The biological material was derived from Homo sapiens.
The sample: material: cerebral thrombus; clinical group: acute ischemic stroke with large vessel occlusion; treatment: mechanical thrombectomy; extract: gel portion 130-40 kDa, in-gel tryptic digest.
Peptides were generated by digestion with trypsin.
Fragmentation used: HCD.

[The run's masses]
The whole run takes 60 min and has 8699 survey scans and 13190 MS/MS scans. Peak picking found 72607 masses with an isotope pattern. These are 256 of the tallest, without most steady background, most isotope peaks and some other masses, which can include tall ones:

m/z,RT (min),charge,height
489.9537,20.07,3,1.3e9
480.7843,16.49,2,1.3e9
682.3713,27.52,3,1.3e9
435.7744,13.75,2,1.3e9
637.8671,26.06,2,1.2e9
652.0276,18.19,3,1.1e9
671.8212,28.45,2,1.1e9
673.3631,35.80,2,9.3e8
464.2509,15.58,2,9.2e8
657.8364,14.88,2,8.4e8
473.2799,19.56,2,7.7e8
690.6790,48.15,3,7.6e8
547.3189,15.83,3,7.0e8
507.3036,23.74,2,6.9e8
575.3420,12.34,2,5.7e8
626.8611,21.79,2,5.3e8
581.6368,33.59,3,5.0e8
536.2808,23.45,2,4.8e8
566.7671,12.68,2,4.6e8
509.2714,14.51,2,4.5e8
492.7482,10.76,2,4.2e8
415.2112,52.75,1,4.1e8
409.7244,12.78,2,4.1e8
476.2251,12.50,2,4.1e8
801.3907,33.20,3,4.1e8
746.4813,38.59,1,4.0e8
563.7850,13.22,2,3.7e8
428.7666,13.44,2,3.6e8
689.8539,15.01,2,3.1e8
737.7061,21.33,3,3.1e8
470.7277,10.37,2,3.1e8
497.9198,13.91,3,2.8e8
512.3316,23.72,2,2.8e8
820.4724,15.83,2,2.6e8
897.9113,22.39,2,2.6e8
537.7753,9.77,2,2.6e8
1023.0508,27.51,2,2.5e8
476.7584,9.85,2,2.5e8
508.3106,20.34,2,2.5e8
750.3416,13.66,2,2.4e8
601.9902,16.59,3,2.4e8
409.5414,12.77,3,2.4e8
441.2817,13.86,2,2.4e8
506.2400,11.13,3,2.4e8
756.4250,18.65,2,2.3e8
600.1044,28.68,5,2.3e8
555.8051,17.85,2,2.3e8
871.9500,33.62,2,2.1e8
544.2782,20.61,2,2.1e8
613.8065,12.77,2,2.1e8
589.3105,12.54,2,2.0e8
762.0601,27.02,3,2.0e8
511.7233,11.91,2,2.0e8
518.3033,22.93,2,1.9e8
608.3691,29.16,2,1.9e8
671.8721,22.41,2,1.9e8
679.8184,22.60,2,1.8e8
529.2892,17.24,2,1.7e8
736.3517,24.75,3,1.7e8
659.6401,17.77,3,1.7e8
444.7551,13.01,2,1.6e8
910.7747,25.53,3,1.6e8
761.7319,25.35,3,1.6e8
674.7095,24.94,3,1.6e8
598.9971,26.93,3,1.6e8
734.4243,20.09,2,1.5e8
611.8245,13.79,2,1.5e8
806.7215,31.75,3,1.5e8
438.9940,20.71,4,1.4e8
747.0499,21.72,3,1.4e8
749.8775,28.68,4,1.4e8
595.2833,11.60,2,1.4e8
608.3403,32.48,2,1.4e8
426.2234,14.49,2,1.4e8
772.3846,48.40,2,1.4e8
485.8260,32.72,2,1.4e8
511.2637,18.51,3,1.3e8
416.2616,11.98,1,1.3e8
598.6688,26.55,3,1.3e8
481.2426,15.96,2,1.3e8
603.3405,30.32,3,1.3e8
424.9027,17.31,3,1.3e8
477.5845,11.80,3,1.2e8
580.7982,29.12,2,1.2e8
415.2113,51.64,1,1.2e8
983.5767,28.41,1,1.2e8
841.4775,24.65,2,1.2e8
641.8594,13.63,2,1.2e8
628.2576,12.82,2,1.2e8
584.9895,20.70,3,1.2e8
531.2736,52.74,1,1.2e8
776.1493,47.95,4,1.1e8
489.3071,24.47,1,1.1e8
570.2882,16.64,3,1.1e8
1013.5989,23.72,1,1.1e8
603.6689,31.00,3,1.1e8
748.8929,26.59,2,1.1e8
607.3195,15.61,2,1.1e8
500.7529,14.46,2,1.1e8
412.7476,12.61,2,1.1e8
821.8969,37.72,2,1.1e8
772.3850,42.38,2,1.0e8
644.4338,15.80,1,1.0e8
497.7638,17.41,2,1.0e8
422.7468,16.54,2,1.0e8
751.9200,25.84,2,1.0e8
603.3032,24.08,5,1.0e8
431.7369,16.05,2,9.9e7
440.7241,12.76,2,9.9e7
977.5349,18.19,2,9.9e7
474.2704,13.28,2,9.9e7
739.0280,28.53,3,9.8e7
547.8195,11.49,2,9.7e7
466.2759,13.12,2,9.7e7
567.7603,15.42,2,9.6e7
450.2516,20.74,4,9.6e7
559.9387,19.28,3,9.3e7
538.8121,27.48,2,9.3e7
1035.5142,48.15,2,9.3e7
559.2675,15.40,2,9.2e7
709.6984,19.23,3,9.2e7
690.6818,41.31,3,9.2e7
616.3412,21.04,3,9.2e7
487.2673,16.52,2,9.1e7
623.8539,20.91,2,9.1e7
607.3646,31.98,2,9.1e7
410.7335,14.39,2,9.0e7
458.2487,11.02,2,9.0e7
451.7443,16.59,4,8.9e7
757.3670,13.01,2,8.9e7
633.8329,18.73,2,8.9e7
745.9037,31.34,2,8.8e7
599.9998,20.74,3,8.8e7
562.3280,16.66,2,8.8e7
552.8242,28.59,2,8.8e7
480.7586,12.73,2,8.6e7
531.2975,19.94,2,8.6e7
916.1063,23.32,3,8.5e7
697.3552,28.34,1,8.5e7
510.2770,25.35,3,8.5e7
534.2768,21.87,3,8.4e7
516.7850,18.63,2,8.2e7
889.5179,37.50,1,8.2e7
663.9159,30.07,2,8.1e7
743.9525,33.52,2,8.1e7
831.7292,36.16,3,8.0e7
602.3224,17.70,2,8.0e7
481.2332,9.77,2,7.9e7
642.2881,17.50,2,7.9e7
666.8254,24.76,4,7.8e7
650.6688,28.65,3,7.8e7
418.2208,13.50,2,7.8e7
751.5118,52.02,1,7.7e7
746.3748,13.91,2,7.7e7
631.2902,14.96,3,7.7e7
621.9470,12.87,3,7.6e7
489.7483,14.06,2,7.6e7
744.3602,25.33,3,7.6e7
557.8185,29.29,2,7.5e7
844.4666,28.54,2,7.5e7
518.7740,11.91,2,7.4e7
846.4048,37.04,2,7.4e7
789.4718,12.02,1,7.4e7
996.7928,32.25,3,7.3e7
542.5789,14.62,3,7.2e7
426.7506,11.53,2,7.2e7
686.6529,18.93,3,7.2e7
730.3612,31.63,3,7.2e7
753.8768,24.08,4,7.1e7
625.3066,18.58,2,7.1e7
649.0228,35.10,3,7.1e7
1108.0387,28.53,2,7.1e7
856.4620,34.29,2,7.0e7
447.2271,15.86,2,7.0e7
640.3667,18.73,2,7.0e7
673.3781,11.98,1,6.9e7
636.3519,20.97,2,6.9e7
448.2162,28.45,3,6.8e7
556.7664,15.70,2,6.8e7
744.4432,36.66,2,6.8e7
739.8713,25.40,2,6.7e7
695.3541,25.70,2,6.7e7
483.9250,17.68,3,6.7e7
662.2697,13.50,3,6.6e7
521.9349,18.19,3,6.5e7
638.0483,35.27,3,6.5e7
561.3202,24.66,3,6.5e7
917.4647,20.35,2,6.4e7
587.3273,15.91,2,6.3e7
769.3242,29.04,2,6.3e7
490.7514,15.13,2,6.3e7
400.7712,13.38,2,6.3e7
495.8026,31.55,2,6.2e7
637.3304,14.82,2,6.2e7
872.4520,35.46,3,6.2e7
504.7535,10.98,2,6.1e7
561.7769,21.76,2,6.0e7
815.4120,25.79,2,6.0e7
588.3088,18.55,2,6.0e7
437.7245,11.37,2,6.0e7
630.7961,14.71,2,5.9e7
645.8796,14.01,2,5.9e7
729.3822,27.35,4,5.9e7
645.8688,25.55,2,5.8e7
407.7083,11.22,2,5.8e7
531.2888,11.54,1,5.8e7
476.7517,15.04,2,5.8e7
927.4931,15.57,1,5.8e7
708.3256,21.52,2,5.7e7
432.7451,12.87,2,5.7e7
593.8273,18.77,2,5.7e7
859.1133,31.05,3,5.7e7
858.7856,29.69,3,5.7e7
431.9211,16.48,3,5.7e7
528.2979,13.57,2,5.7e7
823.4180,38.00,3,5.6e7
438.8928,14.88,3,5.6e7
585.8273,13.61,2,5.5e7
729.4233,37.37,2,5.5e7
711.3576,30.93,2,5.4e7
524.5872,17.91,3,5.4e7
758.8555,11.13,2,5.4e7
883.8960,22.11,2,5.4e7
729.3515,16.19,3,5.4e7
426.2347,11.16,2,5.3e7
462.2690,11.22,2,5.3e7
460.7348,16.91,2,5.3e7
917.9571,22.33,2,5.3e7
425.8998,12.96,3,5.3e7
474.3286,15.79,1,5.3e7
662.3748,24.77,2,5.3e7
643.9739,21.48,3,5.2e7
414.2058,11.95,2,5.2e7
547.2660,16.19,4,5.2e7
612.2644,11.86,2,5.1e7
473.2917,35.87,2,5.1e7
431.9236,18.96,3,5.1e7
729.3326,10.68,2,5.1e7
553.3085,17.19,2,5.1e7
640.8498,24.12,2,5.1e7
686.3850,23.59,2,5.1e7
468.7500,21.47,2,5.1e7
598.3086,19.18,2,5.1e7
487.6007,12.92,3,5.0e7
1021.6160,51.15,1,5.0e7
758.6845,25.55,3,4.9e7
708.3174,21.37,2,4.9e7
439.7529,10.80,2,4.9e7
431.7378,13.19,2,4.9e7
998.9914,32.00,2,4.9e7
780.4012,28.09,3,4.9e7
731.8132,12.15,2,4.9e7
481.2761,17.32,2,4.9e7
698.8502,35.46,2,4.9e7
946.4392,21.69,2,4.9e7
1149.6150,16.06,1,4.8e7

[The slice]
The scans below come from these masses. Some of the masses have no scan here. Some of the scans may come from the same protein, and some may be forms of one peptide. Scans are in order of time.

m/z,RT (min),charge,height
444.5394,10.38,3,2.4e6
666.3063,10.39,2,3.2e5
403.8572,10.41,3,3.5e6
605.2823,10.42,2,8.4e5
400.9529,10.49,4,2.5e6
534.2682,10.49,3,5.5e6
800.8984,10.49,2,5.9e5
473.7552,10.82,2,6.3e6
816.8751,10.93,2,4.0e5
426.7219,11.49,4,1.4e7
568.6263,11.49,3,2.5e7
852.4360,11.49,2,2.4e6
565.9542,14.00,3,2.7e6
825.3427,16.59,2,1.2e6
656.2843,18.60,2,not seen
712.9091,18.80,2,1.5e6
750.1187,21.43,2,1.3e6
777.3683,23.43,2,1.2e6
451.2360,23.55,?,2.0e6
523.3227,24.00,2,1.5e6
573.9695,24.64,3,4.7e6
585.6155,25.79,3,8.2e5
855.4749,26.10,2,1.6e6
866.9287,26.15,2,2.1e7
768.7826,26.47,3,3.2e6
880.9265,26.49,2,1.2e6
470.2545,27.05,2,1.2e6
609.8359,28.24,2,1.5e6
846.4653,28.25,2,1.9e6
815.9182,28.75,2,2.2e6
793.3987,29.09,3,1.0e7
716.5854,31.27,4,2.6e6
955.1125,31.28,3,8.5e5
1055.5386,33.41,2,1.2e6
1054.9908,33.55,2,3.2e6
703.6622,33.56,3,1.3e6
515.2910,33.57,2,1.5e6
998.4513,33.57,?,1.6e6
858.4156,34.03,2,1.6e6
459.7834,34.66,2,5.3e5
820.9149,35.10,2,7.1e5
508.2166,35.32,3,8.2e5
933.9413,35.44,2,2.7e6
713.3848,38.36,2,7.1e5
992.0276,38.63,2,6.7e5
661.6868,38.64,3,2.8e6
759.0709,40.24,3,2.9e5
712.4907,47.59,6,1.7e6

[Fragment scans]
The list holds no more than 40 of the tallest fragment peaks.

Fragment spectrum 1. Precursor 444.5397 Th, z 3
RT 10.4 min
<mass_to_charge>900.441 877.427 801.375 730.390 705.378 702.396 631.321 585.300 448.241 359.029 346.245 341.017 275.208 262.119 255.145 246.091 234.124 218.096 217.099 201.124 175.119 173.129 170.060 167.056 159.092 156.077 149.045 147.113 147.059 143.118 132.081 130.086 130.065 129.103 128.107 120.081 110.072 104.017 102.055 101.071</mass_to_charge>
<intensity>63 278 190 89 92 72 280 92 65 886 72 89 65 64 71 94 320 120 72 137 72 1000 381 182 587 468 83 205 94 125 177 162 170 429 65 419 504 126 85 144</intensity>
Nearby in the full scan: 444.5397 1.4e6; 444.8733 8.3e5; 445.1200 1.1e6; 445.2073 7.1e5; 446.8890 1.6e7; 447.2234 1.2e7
What it could be:
#1 WC(pam)AVSEHEATK | 99%
Source protein: Serotransferrin (TF, P02787)
Peak annotations: 147.113: y(1); 448.241: y(4); 585.300: y(5); 801.375: y(7); 900.441: y(8); 129.103: y(1)-H2O; 130.086: y(1)-NH3; 102.055: immonium E; 110.072: immonium H; 159.092: immonium W

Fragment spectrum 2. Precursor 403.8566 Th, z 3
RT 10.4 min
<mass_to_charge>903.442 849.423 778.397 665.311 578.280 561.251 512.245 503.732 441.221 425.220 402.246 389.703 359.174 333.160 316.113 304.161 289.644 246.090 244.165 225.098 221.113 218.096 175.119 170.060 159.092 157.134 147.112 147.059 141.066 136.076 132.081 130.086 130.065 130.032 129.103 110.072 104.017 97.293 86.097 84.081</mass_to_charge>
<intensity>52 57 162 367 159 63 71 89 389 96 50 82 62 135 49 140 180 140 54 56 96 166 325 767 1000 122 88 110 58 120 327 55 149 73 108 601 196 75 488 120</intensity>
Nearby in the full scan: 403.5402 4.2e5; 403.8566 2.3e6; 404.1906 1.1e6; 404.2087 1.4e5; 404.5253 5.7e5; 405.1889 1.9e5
What it could be:
#1 WC(pam)ALSHHER | 99%
Source protein: Serotransferrin (TF, P02787)
Peak annotations: 175.119: y(1); 304.161: y(2); 441.221: y(3); 221.113: y(3)++; 578.280: y(4); 289.644: y(4)++; 665.311: y(5); 333.160: y(5)++; 778.397: y(6); 389.703: y(6)++; 425.220: y(7)++; 512.245: y(8)++; 561.251: y(4)-NH3; 503.732: y(8)-NH3++; 218.096: internal C(pam)A-CO; 225.098: internal SH; 246.090: internal C(pam)A; 359.174: internal C(pam)AL; 86.097: immonium L/I; 110.072: immonium H; 159.092: immonium W

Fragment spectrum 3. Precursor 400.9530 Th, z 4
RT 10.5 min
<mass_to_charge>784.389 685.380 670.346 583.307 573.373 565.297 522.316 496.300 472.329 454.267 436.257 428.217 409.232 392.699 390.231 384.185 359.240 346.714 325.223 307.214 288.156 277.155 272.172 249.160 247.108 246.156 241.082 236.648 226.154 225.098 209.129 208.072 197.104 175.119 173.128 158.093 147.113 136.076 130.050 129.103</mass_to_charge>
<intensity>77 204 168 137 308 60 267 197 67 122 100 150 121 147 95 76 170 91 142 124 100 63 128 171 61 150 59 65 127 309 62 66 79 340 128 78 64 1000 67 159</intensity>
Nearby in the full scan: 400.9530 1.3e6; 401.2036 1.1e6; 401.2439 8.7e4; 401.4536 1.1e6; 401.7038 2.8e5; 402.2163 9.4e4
What it could be:
#1 KPVEEYANC(pam)HLAR | 99%
Source protein: Serotransferrin (TF, P02787)
Peak annotations: 175.119: y(1); 246.156: y(2); 359.240: y(3); 496.300: y(4); 670.346: y(5); 784.389: y(6); 392.699: y(6)++; 428.217: y(7)++; 226.154: b(2); 325.223: b(3); 454.267: b(4); 583.307: b(5); 158.093: y(1)-NH3; 384.185: y(6)-NH3++; 209.129: b(2)-NH3; 307.214: b(3)-H2O; 436.257: b(4)-H2O; 565.297: b(5)-H2O; 136.076: immonium Y

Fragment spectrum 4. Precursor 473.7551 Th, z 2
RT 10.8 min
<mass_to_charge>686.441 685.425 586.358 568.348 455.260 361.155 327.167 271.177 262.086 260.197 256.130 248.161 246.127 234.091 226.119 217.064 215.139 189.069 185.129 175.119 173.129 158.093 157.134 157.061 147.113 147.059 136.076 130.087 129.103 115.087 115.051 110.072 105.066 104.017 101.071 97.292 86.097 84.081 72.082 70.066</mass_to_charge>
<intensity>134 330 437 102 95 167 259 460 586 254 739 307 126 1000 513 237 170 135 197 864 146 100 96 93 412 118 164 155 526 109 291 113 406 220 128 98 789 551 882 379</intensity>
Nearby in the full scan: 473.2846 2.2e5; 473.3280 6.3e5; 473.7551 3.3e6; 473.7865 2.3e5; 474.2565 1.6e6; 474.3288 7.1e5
What it could be:
#1 SC(pam)VLPQTK | 95%
Source protein: Integrin alpha-IIb (ITGA2B, P08514)
Peak annotations: 147.113: y(1); 248.161: y(2); 586.358: y(5); 685.425: y(6); 262.086: b(2); 361.155: b(3); 129.103: y(1)-H2O; 130.087: y(1)-NH3; 455.260: y(4)-H2O; 568.348: y(5)-H2O; 234.091: a(2); 226.119: internal PQ; 327.167: internal PQT; 70.066: immonium P; 72.082: immonium V; 84.081: immonium K-NH3; 86.097: immonium L/I; 101.071: immonium Q

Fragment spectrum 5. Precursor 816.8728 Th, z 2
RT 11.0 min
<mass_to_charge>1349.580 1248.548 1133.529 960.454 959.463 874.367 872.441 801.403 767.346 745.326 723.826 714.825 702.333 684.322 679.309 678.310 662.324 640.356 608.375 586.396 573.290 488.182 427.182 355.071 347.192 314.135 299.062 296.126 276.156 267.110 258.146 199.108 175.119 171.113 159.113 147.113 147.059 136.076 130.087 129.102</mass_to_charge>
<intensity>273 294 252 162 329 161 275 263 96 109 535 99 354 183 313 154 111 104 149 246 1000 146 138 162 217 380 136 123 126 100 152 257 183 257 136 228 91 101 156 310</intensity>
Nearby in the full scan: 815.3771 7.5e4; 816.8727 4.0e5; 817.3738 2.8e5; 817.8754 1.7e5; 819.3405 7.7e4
What it could be:
#1 VSPTDC(pam)SAVEPEAEK | 99%
Source protein: Histidine-rich glycoprotein (HRG, P04196)
Peak annotations: 147.113: y(1); 276.156: y(2); 347.192: y(3); 573.290: y(5); 702.333: y(6); 801.403: y(7); 872.441: y(8); 959.463: y(9); 1133.529: y(10); 1248.548: y(11); 1349.580: y(12); 723.826: y(13)++; 767.346: y(14)++; 129.102: y(1)-H2O; 130.087: y(1)-NH3; 258.146: y(2)-H2O; 684.322: y(6)-H2O; 714.825: y(13)-H2O++; 159.113: a(2); 171.113: internal AV; 199.108: internal PT; 296.126: internal PTD-H2O; 314.135: internal PTD; 427.182: internal EPEA; 488.182: internal PTDC(pam)

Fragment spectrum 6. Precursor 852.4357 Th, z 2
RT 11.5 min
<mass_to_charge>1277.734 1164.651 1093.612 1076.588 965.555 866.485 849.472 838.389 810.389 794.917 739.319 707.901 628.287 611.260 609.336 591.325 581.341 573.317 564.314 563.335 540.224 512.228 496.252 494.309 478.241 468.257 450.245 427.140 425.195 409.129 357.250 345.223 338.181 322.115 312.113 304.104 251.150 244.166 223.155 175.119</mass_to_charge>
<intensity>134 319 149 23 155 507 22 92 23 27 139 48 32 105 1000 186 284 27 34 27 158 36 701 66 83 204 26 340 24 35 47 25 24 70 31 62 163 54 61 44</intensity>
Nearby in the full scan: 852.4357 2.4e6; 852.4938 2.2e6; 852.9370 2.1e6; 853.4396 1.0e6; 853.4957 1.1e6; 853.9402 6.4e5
What it could be:
#1 DC(pam)HLAQVPSHTVVAR | 99%
Source protein: Serotransferrin (TF, P02787)
Peak annotations: 175.119: y(1); 345.223: y(3); 866.485: y(8); 965.555: y(9); 1093.612: y(10); 1164.651: y(11); 1277.734: y(12); 707.901: y(13)++; 794.917: y(14)++; 427.140: b(3); 540.224: b(4); 611.260: b(5); 739.319: b(6); 838.389: b(7); 1076.588: y(10)-NH3; 409.129: b(3)-H2O; 512.228: a(4); 810.389: a(7); 223.155: internal HL-CO; 251.150: internal HL; 312.113: internal C(pam)H; 338.181: internal HTV; 425.195: internal C(pam)HL; 450.245: internal HLAQ

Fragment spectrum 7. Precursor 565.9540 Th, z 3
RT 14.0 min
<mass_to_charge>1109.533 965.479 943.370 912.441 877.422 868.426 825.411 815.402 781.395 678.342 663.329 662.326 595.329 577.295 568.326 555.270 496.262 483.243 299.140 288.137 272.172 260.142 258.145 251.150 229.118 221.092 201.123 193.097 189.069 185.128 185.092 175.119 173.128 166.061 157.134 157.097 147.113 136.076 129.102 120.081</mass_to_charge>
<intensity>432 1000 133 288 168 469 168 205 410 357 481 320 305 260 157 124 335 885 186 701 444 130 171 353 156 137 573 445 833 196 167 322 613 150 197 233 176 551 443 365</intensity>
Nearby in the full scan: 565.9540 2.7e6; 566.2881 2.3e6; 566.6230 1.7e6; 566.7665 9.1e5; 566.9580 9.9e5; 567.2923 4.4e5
What it could be:
#1 (ac)-VALC(pam)SLQHLGSSDPR | 90%
Source protein: Isoform 2 of Glucose-6-phosphate isomerase (GPI, P06744-2)
Peak annotations: 175.119: y(1); 272.172: y(2); 868.426: y(8); 965.479: b(8); 483.243: b(8)++; 185.128: a(2); 258.145: internal LGS
Probably co-isolated: GYSFTTTAER (2+, m/z 566.77): 221.092: b(2); 577.295: y(5); 678.342: y(6); 825.411: y(7); 912.441: y(8)

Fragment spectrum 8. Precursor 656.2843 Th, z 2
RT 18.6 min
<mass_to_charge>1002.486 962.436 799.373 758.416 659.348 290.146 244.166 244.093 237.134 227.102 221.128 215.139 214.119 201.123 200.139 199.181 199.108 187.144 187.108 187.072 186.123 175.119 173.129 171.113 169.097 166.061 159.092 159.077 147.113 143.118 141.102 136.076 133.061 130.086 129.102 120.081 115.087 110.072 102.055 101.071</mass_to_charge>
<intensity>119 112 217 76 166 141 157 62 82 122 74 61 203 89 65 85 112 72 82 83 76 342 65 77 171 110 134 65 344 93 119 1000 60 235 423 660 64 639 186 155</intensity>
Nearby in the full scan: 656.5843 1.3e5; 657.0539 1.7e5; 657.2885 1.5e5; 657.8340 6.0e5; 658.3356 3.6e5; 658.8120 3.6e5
What it could be:
#1 EGYYGYT(fo)GAFR | 80%
Source protein: Serotransferrin (TF, P02787), if the peptide is right
Peak annotations: 175.119: y(1); 290.146: y(5)++; 799.373: y(7); 962.436: y(8); 187.072: b(2); 102.055: a(1); 159.077: a(2); 120.081: immonium F; 136.076: immonium Y

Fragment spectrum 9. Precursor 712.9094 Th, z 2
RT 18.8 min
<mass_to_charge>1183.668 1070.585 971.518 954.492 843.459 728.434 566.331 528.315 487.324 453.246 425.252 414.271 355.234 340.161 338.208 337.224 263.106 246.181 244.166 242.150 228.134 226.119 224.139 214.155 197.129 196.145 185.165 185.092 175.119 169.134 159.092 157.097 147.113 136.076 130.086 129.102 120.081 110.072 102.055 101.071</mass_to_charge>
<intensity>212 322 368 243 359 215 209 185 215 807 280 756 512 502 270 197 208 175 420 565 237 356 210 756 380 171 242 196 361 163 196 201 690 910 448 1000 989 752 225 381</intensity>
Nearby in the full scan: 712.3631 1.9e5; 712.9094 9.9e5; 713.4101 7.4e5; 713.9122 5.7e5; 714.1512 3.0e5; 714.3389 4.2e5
What it could be:
#1 QLLVQDSLNPAVK | 99%
Source protein: Integrin alpha-IIb (ITGA2B, P08514)
Peak annotations: 147.113: y(1); 246.181: y(2); 414.271: y(4); 528.315: y(5); 728.434: y(7); 843.459: y(8); 971.518: y(9); 1070.585: y(10); 1183.668: y(11); 242.150: b(2); 355.234: b(3); 129.102: y(1)-H2O; 130.086: y(1)-NH3; 954.492: y(9)-NH3; 224.139: b(2)-H2O; 337.224: b(3)-H2O; 338.208: b(3)-NH3; 101.071: a(1); 214.155: a(2); 228.134: internal VQ

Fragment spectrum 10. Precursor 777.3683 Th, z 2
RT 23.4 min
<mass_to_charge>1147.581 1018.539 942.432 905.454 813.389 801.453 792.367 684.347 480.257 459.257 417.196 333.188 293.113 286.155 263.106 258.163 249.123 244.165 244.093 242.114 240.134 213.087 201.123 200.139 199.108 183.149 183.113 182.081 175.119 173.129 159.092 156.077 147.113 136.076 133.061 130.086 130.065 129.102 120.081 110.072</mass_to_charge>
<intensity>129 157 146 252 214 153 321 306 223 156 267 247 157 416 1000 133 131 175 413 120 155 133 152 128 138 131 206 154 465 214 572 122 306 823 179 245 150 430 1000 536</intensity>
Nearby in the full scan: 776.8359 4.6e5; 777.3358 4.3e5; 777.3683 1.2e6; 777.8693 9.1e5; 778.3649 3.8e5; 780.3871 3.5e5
What it could be:
#1 DQYELLC(pam)LDNTR | 99%
Source protein: Serotransferrin (TF, P02787)
Peak annotations: 175.119: y(1); 792.367: y(6); 905.454: y(7); 1018.539: y(8); 1147.581: y(9); 244.093: b(2); 136.076: immonium Y

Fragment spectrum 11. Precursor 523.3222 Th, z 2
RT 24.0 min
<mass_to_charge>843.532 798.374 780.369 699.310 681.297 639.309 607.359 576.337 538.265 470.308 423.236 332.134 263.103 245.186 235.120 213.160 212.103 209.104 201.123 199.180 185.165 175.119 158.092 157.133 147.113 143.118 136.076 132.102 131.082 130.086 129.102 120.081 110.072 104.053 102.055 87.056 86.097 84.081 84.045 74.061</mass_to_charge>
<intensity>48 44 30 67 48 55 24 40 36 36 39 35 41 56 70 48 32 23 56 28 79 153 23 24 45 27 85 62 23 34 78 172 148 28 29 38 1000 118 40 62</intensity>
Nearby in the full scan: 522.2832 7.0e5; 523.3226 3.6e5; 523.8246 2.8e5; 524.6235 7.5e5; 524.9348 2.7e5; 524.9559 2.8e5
What it could be: none found

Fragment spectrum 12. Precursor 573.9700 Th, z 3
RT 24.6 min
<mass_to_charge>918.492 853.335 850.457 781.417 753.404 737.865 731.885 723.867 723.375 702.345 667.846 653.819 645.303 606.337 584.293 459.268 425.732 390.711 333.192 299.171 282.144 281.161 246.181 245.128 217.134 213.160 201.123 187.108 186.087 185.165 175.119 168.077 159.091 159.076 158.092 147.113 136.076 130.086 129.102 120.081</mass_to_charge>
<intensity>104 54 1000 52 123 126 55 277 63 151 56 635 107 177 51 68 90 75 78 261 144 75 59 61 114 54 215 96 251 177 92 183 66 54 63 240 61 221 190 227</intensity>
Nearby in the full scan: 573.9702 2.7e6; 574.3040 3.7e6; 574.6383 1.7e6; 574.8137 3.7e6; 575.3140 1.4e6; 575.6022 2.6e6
What it could be:
#1 ASVQLLVQDSLNPAVK + a calcium ion in place of two protons (+37.947 Da) (site open) | 40%
Source protein: Integrin alpha-IIb (ITGA2B, P08514), if the peptide is right
Peak annotations: 147.113: y(1); 246.181: y(2); 667.846: y(12)++; 731.885: y(13)++; 781.417: y(14)++; 159.076: b(2); 129.102: y(1)-H2O; 130.086: y(1)-NH3; 723.375: y(13)-NH3++

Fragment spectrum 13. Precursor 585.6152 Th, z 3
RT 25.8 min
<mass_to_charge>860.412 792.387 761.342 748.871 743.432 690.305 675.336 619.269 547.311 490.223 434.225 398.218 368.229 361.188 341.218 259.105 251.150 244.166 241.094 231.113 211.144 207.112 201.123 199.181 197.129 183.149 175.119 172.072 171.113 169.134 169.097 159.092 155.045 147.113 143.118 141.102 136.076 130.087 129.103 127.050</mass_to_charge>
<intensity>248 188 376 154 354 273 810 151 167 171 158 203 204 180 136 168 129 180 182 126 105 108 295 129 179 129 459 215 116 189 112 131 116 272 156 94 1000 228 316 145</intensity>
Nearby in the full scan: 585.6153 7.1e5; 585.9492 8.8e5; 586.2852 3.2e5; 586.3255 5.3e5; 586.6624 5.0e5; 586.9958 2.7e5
What it could be: no confident match

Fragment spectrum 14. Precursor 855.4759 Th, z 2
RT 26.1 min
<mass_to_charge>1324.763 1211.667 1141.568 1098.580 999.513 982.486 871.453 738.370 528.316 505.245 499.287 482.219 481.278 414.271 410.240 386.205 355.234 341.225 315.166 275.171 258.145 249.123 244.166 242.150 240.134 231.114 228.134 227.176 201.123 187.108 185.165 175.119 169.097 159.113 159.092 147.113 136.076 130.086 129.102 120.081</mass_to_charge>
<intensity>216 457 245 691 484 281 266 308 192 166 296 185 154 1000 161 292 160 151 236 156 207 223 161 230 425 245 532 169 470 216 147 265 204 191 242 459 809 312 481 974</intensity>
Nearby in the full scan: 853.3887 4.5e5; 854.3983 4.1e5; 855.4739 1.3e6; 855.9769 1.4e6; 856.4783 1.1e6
Against scan 9, this peptide measures about 285.13 Da heavier. Shared peaks include scan 9's y(1), y(4) and y(5).
What it could be:
#1 ASVQLLVQDS(fo)LNPAVK | 85%
Source protein: Integrin alpha-IIb (ITGA2B, P08514)
Peak annotations: 147.113: y(1); 414.271: y(4); 528.316: y(5); 871.453: y(8); 999.513: y(9); 1098.580: y(10); 1211.667: y(11); 1324.763: y(12); 258.145: b(3); 386.205: b(4); 499.287: b(5); 129.102: y(1)-H2O; 130.086: y(1)-NH3; 982.486: y(9)-NH3; 240.134: b(3)-H2O; 481.278: b(5)-H2O; 159.113: internal SV-CO; 169.097: internal PA; 187.108: internal SV; 227.176: internal LL; 228.134: internal VQ; 242.150: internal QL; 315.166: internal SVQ; 355.234: internal QLL

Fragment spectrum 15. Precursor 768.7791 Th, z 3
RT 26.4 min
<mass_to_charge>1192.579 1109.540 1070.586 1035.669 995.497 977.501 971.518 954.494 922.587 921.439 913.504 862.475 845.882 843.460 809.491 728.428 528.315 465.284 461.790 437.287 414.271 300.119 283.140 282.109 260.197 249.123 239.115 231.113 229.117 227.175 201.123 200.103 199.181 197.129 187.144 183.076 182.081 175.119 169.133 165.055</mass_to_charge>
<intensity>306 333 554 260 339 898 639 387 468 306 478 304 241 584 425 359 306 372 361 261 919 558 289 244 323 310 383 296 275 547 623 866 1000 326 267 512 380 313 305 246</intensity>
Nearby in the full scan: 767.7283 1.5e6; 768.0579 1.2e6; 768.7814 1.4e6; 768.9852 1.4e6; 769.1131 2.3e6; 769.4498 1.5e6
Against scan 9, the neutral mass is about 879.51 Da heavier. The peaks in common include that scan's y(4), y(5), y(7), y(8), y(9) and y(10).
What it could be:
#1 AQPVVKASVQLLVQDSLNPAVK | 90%
Source protein: Integrin alpha-IIb (ITGA2B, P08514)
Peak annotations: 414.271: y(4); 528.315: y(5); 728.428: y(7); 843.460: y(8); 971.518: y(9); 1070.586: y(10); 200.103: b(2); 954.494: y(9)-NH3; 183.076: b(2)-NH3; 283.140: internal NPA

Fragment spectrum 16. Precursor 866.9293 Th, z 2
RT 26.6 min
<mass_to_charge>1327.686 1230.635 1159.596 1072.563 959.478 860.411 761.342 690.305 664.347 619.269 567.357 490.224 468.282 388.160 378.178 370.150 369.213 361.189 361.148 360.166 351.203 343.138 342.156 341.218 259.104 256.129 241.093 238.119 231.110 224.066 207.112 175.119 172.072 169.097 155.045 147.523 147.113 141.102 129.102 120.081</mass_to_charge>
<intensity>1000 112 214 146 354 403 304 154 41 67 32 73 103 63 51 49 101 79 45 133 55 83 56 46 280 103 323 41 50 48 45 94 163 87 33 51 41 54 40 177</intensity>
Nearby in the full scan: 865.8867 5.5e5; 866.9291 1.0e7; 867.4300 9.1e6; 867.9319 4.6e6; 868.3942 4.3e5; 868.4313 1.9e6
What it could be:
#1 GNSFPASLVVAAEEGER | 99%
Source protein: Integrin alpha-IIb (ITGA2B, P08514)
Peak annotations: 175.119: y(1); 490.224: y(4); 619.269: y(5); 690.305: y(6); 761.342: y(7); 860.411: y(8); 959.478: y(9); 1072.563: y(10); 1159.596: y(11); 1230.635: y(12); 1327.686: y(13); 664.347: y(13)++; 172.072: b(2); 259.104: b(3); 155.045: b(2)-NH3; 241.093: b(3)-H2O; 388.160: b(4)-H2O; 231.110: a(3); 141.102: internal PA-CO; 169.097: internal PA; 238.119: internal PAS-H2O; 256.129: internal PAS; 341.218: internal VVAA; 369.213: internal PASL; 468.282: internal PASLV; 120.081: immonium F

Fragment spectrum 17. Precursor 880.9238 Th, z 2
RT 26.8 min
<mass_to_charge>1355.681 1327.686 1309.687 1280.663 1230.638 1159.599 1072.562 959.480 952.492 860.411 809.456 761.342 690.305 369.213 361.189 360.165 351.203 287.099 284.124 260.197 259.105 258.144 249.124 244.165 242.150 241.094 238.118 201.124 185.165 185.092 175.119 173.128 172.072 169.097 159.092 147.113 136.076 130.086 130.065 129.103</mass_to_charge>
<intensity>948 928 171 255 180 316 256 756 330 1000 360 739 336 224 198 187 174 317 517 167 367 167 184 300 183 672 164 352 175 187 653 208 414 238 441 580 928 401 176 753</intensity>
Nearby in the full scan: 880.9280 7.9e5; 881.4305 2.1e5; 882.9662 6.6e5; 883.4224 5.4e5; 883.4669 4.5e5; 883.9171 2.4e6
What it could be: no confident match

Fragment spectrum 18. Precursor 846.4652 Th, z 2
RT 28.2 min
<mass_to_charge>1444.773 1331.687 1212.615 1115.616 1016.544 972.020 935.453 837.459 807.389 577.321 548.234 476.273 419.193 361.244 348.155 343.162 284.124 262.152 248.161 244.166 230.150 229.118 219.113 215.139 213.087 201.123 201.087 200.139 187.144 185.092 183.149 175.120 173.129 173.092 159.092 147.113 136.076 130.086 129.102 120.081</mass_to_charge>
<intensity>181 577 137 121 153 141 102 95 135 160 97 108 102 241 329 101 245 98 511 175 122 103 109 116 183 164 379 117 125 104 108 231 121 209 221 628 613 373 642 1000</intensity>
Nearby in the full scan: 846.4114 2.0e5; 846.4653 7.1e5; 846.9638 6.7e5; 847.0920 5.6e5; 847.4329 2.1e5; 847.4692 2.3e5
What it could be: unidentified

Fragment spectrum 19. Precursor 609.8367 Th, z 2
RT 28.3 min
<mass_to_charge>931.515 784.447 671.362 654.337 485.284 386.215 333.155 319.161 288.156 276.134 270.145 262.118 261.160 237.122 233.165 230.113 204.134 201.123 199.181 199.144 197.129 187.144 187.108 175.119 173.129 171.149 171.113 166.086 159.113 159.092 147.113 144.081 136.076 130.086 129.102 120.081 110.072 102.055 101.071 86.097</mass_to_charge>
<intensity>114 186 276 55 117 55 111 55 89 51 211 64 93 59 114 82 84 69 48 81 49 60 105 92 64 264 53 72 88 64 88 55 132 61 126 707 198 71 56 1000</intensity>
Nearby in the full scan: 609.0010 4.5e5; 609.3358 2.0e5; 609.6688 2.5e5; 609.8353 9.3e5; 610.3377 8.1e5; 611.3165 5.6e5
What it could be:
#1 SSLFLWVRPN | 99%
Source protein: Platelet glycoprotein Ib alpha chain (GP1BA, P07359)
Peak annotations: 230.113: y(2); 386.215: y(3); 485.284: y(4); 671.362: y(5); 784.447: y(6); 931.515: y(7); 288.156: b(3); 654.337: y(5)-NH3; 270.145: b(3)-H2O; 173.129: internal SL-CO; 201.123: internal SL; 233.165: internal LF-CO; 261.160: internal LF; 86.097: immonium L/I; 120.081: immonium F; 159.092: immonium W

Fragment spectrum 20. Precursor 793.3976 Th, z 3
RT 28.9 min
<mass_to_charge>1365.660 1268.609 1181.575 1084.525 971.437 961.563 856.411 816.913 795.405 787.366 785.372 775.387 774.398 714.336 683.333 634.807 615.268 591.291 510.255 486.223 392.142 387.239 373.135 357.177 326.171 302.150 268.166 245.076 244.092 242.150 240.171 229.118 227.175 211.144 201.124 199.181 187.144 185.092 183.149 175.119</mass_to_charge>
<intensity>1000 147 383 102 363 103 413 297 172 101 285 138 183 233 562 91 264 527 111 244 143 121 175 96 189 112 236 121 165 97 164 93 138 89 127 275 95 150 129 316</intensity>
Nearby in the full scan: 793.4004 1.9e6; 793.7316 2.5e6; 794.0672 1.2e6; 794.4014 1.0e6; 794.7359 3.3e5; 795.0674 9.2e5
What it could be:
#1 LLQDEFPGIPSPLDAAVEC(pam)HR | 99%
Source protein: Hemopexin (HPX, P02790)
Peak annotations: 175.119: y(1); 486.223: y(3); 615.268: y(4); 714.336: y(5); 785.372: y(6); 856.411: y(7); 971.437: y(8); 1084.525: y(9); 1181.575: y(10); 591.291: y(10)++; 1268.609: y(11); 634.807: y(11)++; 1365.660: y(12); 683.333: y(12)++; 816.913: y(15)++; 227.175: b(2); 199.181: a(2); 183.149: internal IP-CO; 185.092: internal PS; 201.124: internal LD-CO; 211.144: internal IP; 229.118: internal LD; 242.150: internal LQ; 244.092: internal QD; 245.076: internal DE; 268.166: internal PGI; 302.150: internal FPG; 326.171: internal PLD; 357.177: internal LQD; 373.135: internal QDE; 510.255: internal PSPLD

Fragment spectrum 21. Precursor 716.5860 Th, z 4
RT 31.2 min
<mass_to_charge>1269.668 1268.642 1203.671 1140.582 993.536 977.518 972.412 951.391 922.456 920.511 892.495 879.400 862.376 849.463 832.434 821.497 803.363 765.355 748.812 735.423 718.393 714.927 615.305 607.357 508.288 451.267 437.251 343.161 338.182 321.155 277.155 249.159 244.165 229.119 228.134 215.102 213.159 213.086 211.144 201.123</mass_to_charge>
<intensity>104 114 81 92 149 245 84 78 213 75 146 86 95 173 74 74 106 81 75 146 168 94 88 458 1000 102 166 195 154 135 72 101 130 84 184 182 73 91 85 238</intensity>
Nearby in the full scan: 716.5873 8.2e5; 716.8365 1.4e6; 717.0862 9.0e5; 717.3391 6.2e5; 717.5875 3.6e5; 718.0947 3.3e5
What it could be:
#1 GAVDIDDNGYPDLIVGAYGANQVAVYR + a calcium ion in place of two protons (+37.947 Da) (site open) | 90%
Source protein: Integrin alpha-IIb (ITGA2B, P08514)
Peak annotations: 338.182: y(2); 437.251: y(3); 508.288: y(4); 607.357: y(5); 735.423: y(6); 849.463: y(7); 977.518: y(9); 1140.582: y(10); 1268.642: y(12); 922.456: y(17)++; 228.134: b(3); 343.161: b(4); 321.155: y(2)-NH3; 718.393: y(6)-NH3; 832.434: y(7)-NH3; 201.123: internal DI-CO; 213.159: internal IV; 215.102: internal VD; 229.119: internal DI

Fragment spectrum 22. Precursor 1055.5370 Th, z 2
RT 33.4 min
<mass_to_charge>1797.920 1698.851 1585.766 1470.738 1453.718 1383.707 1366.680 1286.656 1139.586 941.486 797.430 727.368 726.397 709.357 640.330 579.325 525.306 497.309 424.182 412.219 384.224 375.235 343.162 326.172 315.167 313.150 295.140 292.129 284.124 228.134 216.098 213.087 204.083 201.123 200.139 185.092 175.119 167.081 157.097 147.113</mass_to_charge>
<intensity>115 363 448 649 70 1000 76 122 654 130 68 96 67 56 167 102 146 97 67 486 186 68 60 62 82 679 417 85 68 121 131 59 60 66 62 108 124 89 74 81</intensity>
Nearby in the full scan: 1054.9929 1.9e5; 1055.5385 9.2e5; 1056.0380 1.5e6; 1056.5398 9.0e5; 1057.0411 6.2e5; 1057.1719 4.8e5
What it could be:
#1 PSQVLDSPFPTGSAFGFSLR | 99%
Source protein: Integrin alpha-IIb (ITGA2B, P08514)
Peak annotations: 175.119: y(1); 375.235: y(3); 579.325: y(5); 726.397: y(6); 797.430: y(7); 941.486: y(9); 1139.586: y(11); 1286.656: y(12); 1383.707: y(13); 1470.738: y(14); 1585.766: y(15); 1698.851: y(16); 1797.920: y(17); 185.092: b(2); 313.150: b(3); 412.219: b(4); 525.306: b(5); 640.330: b(6); 727.368: b(7); 1453.718: y(14)-NH3; 167.081: b(2)-H2O; 295.140: b(3)-H2O; 709.357: b(7)-H2O; 157.097: a(2); 384.224: a(4); 497.309: a(5); 200.139: internal QV-CO; 201.123: internal SL; 216.098: internal SQ; 228.134: internal QV; 292.129: internal GFS; 315.167: internal SQV; 343.162: internal PTGS

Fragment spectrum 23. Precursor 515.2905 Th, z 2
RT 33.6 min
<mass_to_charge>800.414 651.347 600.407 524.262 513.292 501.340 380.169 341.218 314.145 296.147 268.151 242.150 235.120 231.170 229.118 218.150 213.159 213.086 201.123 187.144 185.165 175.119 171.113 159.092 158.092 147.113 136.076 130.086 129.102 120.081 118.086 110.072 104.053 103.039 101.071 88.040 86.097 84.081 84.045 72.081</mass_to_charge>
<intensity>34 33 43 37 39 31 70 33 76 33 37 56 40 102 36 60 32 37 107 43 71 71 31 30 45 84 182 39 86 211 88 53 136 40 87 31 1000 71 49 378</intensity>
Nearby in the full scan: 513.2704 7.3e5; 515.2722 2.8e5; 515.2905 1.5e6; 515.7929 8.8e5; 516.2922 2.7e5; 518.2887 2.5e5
What it could be:
#1 NAQIGIAMLV | 30%
Source protein: Integrin alpha-IIb (ITGA2B, P08514), if the peptide is right
Peak annotations: 118.086: y(1); 231.170: y(2); 314.145: b(3); 213.159: y(2)-H2O; 651.347: b(7)-NH3; 158.092: a(2); 171.113: internal IG; 242.150: internal QI; 72.081: immonium V; 84.045: immonium Q-NH3; 86.097: immonium L/I; 101.071: immonium Q; 104.053: immonium M

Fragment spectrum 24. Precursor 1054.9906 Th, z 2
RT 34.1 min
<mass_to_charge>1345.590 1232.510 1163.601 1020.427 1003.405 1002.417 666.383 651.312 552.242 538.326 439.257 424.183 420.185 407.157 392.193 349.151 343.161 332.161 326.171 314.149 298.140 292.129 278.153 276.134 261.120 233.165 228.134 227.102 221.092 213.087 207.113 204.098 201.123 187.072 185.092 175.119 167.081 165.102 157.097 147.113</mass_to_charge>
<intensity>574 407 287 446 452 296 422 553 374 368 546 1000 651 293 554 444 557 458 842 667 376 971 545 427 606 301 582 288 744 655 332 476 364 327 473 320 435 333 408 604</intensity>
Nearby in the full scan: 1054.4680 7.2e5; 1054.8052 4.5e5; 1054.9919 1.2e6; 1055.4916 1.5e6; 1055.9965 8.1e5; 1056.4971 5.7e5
What it could be:
#1 GAVDIDDNGYPDLIVGAYGAN | 99%
Source protein: Integrin alpha-IIb (ITGA2B, P08514)
Peak annotations: 204.098: y(2); 261.120: y(3); 424.183: y(4); 552.242: y(6); 651.312: y(7); 228.134: b(3); 343.161: b(4); 1020.427: b(10); 1232.510: b(12); 1345.590: b(13); 187.072: y(2)-NH3; 407.157: y(4)-NH3; 1002.417: b(10)-H2O; 1003.405: b(10)-NH3; 292.129: internal GAY; 326.171: internal PDL; 349.151: internal GAYG; 439.257: internal PDLI; 538.326: internal PDLIV

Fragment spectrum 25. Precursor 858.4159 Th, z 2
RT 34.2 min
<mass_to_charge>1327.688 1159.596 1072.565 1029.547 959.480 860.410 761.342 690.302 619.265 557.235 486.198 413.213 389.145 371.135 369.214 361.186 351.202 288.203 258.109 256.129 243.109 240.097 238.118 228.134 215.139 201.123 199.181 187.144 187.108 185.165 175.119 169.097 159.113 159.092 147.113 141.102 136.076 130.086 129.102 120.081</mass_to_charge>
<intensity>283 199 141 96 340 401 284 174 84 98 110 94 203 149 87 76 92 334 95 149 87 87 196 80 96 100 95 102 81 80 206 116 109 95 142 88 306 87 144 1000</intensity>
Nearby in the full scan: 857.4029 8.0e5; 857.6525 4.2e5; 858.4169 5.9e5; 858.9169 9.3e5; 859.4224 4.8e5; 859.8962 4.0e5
Compared with scan 16, the neutral mass is about 17.03 Da lighter. Recurring here: that scan's y(5), y(6), y(7), y(8), y(9), y(10), y(11) and y(13).
What it could be:
#1 GN(-nh3)SFPASLVVAAEEGER | 70%
Source protein: Integrin alpha-IIb (ITGA2B, P08514), if the peptide is right
Peak annotations: 175.119: y(1); 361.186: y(3); 619.265: y(5); 690.302: y(6); 761.342: y(7); 860.410: y(8); 959.480: y(9); 1072.565: y(10); 1159.596: y(11); 1327.688: y(13); 389.145: b(4); 486.198: b(5); 557.235: b(6); 371.135: b(4)-H2O; 141.102: internal PA-CO; 169.097: internal PA; 201.123: internal SL; 238.118: internal PAS-H2O; 256.129: internal PAS; 369.214: internal PASL; 120.081: immonium F

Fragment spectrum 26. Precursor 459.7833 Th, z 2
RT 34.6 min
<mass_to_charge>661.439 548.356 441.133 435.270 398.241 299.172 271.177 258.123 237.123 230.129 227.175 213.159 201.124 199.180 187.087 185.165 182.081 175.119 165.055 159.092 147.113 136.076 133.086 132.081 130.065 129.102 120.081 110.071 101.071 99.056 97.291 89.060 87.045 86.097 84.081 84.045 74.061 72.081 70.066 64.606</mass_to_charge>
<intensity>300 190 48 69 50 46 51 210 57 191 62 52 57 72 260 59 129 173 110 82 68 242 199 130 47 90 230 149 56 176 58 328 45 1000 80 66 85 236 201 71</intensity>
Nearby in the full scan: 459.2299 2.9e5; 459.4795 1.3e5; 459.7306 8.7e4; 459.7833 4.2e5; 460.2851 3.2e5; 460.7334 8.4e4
What it could be:
#1 AWLLFLR | 98%
Source protein: Platelet glycoprotein Ib alpha chain (GP1BA, P07359)
Peak annotations: 175.119: y(1); 435.270: y(3); 548.356: y(4); 661.439: y(5); 258.123: b(2); 271.177: y(2)-NH3; 230.129: a(2); 199.180: internal LL-CO; 227.175: internal LL; 86.097: immonium L/I; 120.081: immonium F; 159.092: immonium W

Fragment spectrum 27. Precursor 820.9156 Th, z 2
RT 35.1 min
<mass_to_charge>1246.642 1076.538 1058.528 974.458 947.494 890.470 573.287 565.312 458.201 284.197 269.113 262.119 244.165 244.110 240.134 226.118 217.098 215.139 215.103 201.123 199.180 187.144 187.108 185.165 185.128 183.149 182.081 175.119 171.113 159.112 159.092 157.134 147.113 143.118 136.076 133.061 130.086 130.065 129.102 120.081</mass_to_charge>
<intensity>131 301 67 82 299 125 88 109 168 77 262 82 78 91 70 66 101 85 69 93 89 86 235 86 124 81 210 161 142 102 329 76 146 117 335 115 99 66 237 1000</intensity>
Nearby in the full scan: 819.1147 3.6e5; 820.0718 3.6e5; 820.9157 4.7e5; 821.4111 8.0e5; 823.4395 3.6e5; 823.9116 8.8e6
What it could be:
#1 VASSDLVNMGISVVSY | 90%
Source protein: Flotillin-1 (FLOT1, O75955)
Peak annotations: 182.081: y(1); 269.113: y(2); 171.113: b(2); 573.287: b(6); 974.458: b(10); 240.134: b(3)-H2O; 143.118: a(2); 136.076: immonium Y

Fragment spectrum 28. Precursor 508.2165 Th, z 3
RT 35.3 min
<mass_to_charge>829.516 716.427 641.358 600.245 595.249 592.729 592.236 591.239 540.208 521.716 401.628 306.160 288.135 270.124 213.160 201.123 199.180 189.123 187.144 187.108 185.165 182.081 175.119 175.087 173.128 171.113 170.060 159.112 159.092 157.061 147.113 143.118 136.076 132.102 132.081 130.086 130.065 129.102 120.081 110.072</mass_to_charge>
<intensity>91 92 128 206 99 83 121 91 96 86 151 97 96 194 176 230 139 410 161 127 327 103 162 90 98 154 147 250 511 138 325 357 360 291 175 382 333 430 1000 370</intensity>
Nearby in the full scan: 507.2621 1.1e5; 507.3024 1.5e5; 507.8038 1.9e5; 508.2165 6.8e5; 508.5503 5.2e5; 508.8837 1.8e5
What it could be:
#1 EWFWDLATGTMK, carrying a calcium ion in place of two protons (+37.947 Da) at an undetermined site | 20%
#2 EVSDDEAEEKEDK | 15%
Source protein: Hemopexin (HPX, P02790), if the peptide is right
Peak annotations for the first candidate: 147.113: y(1); 129.102: y(1)-H2O; 130.086: y(1)-NH3; 521.716: y(9)-H2O++; 595.249: y(10)-H2O++; 288.135: a(2); 120.081: immonium F; 159.092: immonium W

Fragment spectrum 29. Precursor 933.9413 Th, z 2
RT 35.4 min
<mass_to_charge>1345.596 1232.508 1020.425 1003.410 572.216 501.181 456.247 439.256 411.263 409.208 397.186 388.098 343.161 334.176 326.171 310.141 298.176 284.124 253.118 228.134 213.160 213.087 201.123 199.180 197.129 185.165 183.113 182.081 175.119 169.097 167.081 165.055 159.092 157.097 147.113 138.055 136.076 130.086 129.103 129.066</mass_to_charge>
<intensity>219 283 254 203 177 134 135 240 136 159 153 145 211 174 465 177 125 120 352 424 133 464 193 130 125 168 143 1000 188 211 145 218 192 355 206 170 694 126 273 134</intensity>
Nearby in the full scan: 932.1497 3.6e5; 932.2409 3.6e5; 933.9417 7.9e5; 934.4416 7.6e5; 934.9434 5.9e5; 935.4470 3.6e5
Compared with scan 24, the neutral mass is about 242.10 Da lighter. The peaks in common include scan 24's b(3), b(4), b(10), b(12) and b(13). Shifted by that mass: scan 24's y(4) to 182.081 (y(1) here), y(6) to 310.141 (y(3) here), y(7) to 409.208 (y(4) here).
What it could be:
#1 GAVDIDDNGYPDLIVGAY | 99%
Source protein: Integrin alpha-IIb (ITGA2B, P08514)
Peak annotations: 182.081: y(1); 253.118: y(2); 310.141: y(3); 409.208: y(4); 129.066: b(2); 228.134: b(3); 343.161: b(4); 456.247: b(5); 1020.425: b(10); 1232.508: b(12); 1345.596: b(13); 1003.410: b(10)-NH3; 129.103: internal VG-CO; 157.097: internal VG; 185.165: internal IV-CO; 213.087: internal PD; 213.160: internal IV; 326.171: internal PDL; 439.256: internal PDLI; 136.076: immonium Y

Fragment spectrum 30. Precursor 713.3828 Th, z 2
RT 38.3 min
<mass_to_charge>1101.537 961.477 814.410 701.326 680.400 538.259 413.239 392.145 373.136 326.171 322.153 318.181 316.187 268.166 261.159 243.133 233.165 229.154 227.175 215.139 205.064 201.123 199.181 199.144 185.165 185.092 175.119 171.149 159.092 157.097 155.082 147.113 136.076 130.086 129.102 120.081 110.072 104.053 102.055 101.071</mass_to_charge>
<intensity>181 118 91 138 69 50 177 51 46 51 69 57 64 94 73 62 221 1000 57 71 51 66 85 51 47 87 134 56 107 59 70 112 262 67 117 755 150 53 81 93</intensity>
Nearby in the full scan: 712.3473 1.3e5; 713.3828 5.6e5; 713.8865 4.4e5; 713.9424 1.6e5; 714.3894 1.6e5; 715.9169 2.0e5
Relative to scan 20, this peptide measures about 952.42 Da lighter. The peaks in common include that scan's b(2). Moved by the same mass: that scan's y(10) to 229.154 (y(2) here), y(11) to 316.187 (y(3) here), y(12) to 413.239 (y(4) here).
What it could be:
#1 LLQDEFPGIPSPL | 75%
Source protein: Hemopexin (HPX, P02790), if the peptide is right
Peak annotations: 229.154: y(2); 316.187: y(3); 413.239: y(4); 680.400: y(7); 227.175: b(2); 199.181: a(2); 155.082: internal PG; 157.097: internal PS-CO; 185.092: internal PS; 268.166: internal PGI; 373.136: internal QDE; 392.145: internal DEF; 101.071: immonium Q; 102.055: immonium E; 120.081: immonium F

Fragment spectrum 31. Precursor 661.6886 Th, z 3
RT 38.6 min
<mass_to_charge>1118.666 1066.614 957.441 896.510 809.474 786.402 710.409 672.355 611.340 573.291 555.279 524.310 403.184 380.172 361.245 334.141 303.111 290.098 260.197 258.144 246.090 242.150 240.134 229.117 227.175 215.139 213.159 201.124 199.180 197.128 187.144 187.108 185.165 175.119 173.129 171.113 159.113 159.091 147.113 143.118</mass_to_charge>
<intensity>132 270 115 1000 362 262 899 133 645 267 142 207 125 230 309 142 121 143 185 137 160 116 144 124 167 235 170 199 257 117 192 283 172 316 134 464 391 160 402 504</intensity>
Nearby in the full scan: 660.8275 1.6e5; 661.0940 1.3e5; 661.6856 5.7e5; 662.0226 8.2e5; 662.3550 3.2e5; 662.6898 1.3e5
Relative to scan 27, the neutral mass is about 342.23 Da heavier. Shared peaks include that scan's b(2) and b(6). Shifted by that mass: that scan's y(1) to 524.310 (y(4) here), y(2) to 611.340 (y(5) here).
What it could be:
#1 VASSDLVNMGISVVSYTLK | 99%
Source protein: Flotillin-1 (FLOT1, O75955)
Peak annotations: 147.113: y(1); 260.197: y(2); 361.245: y(3); 524.310: y(4); 611.340: y(5); 710.409: y(6); 809.474: y(7); 896.510: y(8); 1066.614: y(10); 171.113: b(2); 258.144: b(3); 573.291: b(6); 672.355: b(7); 786.402: b(8); 240.134: b(3)-H2O; 555.279: b(6)-H2O; 957.441: b(10)-NH3; 143.118: a(2); 159.113: internal SV-CO; 173.129: internal IS-CO; 185.165: internal LV-CO; 187.108: internal SV; 187.144: internal TL-CO; 197.128: internal TL-H2O; 201.124: internal IS; 213.159: internal LV; 215.139: internal TL; 229.117: internal DL; 246.090: internal NM; 290.098: internal SSD; 303.111: internal NMG; 403.184: internal SSDL

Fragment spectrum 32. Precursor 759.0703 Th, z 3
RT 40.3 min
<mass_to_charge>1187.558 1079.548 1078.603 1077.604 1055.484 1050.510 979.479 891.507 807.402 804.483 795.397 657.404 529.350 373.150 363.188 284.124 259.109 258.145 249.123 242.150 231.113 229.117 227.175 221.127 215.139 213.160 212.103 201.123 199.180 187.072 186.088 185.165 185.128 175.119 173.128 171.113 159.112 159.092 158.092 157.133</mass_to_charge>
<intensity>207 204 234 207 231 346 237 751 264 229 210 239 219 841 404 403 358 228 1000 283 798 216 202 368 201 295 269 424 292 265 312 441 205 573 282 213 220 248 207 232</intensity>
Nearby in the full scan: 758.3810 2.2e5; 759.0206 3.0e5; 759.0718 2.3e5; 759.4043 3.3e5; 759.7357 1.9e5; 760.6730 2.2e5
What it could be:
#1 LVSVGNLEEAGESVSFQLQIR | 90%
Source protein: Integrin alpha-IIb (ITGA2B, P08514)
Peak annotations: 175.119: y(1); 529.350: y(4); 657.404: y(5); 891.507: y(7); 1077.604: y(9); 213.160: b(2); 158.092: y(1)-NH3; 185.165: a(2); 1078.603: y(9) iso1

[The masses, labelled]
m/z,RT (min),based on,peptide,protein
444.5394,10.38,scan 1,WC(pam)AVSEHEATK,TF
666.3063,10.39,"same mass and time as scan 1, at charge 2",WC(pam)AVSEHEATK,TF
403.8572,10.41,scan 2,WC(pam)ALSHHER,TF
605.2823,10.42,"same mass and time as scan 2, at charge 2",WC(pam)ALSHHER,TF
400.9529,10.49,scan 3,KPVEEYANC(pam)HLAR,TF
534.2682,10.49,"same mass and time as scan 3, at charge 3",KPVEEYANC(pam)HLAR,TF
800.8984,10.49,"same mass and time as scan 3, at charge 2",KPVEEYANC(pam)HLAR,TF
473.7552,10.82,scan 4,SC(pam)VLPQTK,ITGA2B
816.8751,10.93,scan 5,VSPTDC(pam)SAVEPEAEK,HRG
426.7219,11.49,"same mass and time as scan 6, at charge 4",DC(pam)HLAQVPSHTVVAR,TF
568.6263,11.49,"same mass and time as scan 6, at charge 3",DC(pam)HLAQVPSHTVVAR,TF
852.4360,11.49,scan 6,DC(pam)HLAQVPSHTVVAR,TF
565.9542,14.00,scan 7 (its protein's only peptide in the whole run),(ac)-VALC(pam)SLQHLGSSDPR,GPI (rests on one peptide)
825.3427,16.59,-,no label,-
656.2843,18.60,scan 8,EGYYGYT(fo)GAFR (uncertain),"TF, if the peptide is right"
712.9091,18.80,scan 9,QLLVQDSLNPAVK,ITGA2B
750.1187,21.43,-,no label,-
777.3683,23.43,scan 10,DQYELLC(pam)LDNTR,TF
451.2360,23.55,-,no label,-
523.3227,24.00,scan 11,no label,-
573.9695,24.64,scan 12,ASVQLLVQDSLNPAVK + a calcium ion in place of two protons (+37.947 Da) (site open) (only a guess),"ITGA2B, if the peptide is right"
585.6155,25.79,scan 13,no label,-
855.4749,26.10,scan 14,ASVQLLVQDS(fo)LNPAVK,ITGA2B
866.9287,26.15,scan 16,GNSFPASLVVAAEEGER,ITGA2B
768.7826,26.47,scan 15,AQPVVKASVQLLVQDSLNPAVK,ITGA2B
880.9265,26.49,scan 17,no label,-
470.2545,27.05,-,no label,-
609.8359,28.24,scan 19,SSLFLWVRPN,GP1BA
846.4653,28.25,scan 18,no label,-
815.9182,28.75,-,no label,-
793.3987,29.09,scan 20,LLQDEFPGIPSPLDAAVEC(pam)HR,HPX
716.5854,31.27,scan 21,"GAVDIDDNGYPDLIVGAYGANQVAVYR and a calcium ion in place of two protons (+37.947 Da), position not fixed by the fragments",ITGA2B
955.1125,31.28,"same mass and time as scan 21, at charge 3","GAVDIDDNGYPDLIVGAYGANQVAVYR and a calcium ion in place of two protons (+37.947 Da), position not fixed by the fragments",ITGA2B
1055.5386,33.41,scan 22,PSQVLDSPFPTGSAFGFSLR,ITGA2B
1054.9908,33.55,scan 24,GAVDIDDNGYPDLIVGAYGAN,ITGA2B
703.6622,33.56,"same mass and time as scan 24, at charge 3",GAVDIDDNGYPDLIVGAYGAN,ITGA2B
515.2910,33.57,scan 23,NAQIGIAMLV (only a guess),"ITGA2B, if the peptide is right"
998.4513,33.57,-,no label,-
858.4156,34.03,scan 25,GN(-nh3)SFPASLVVAAEEGER (uncertain),"ITGA2B, if the peptide is right"
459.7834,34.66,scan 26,AWLLFLR,GP1BA
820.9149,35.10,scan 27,VASSDLVNMGISVVSY,FLOT1
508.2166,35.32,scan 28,"EWFWDLATGTMK, carrying a calcium ion in place of two protons (+37.947 Da) at an undetermined site (only a guess)","HPX, if the peptide is right"
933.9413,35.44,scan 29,GAVDIDDNGYPDLIVGAY,ITGA2B
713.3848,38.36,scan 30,LLQDEFPGIPSPL (uncertain),"HPX, if the peptide is right"
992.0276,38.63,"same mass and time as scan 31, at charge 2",VASSDLVNMGISVVSYTLK,FLOT1
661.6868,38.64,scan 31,VASSDLVNMGISVVSYTLK,FLOT1
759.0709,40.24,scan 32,LVSVGNLEEAGESVSFQLQIR,ITGA2B
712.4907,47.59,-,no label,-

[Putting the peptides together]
- Scans 1, 2, 3, 6 and 10: 5 peptides of Serotransferrin (TF, P02787). These scans cover residues 27-37, 240-251, 259-273, 363-371 and 588-600 of its 698 residues. Scan 8 may belong here too.
- Scans 4, 9, 14, 15, 16, 21, 22, 24, 29 and 32: 10 peptides of Integrin alpha-IIb (ITGA2B, P08514). These scans cover residues 434-510, 735-755 and 783-799 of its 1039 residues. Scans 12, 23 and 25 may belong here too.
- Scans 19 and 26: 2 peptides of Platelet glycoprotein Ib alpha chain (GP1BA, P07359). These scans cover residues 593-599 and 607-616 of its 652 residues.
- Scans 27 and 31: 2 peptides of Flotillin-1 (FLOT1, O75955). These scans cover residues 134-152 of its 427 residues.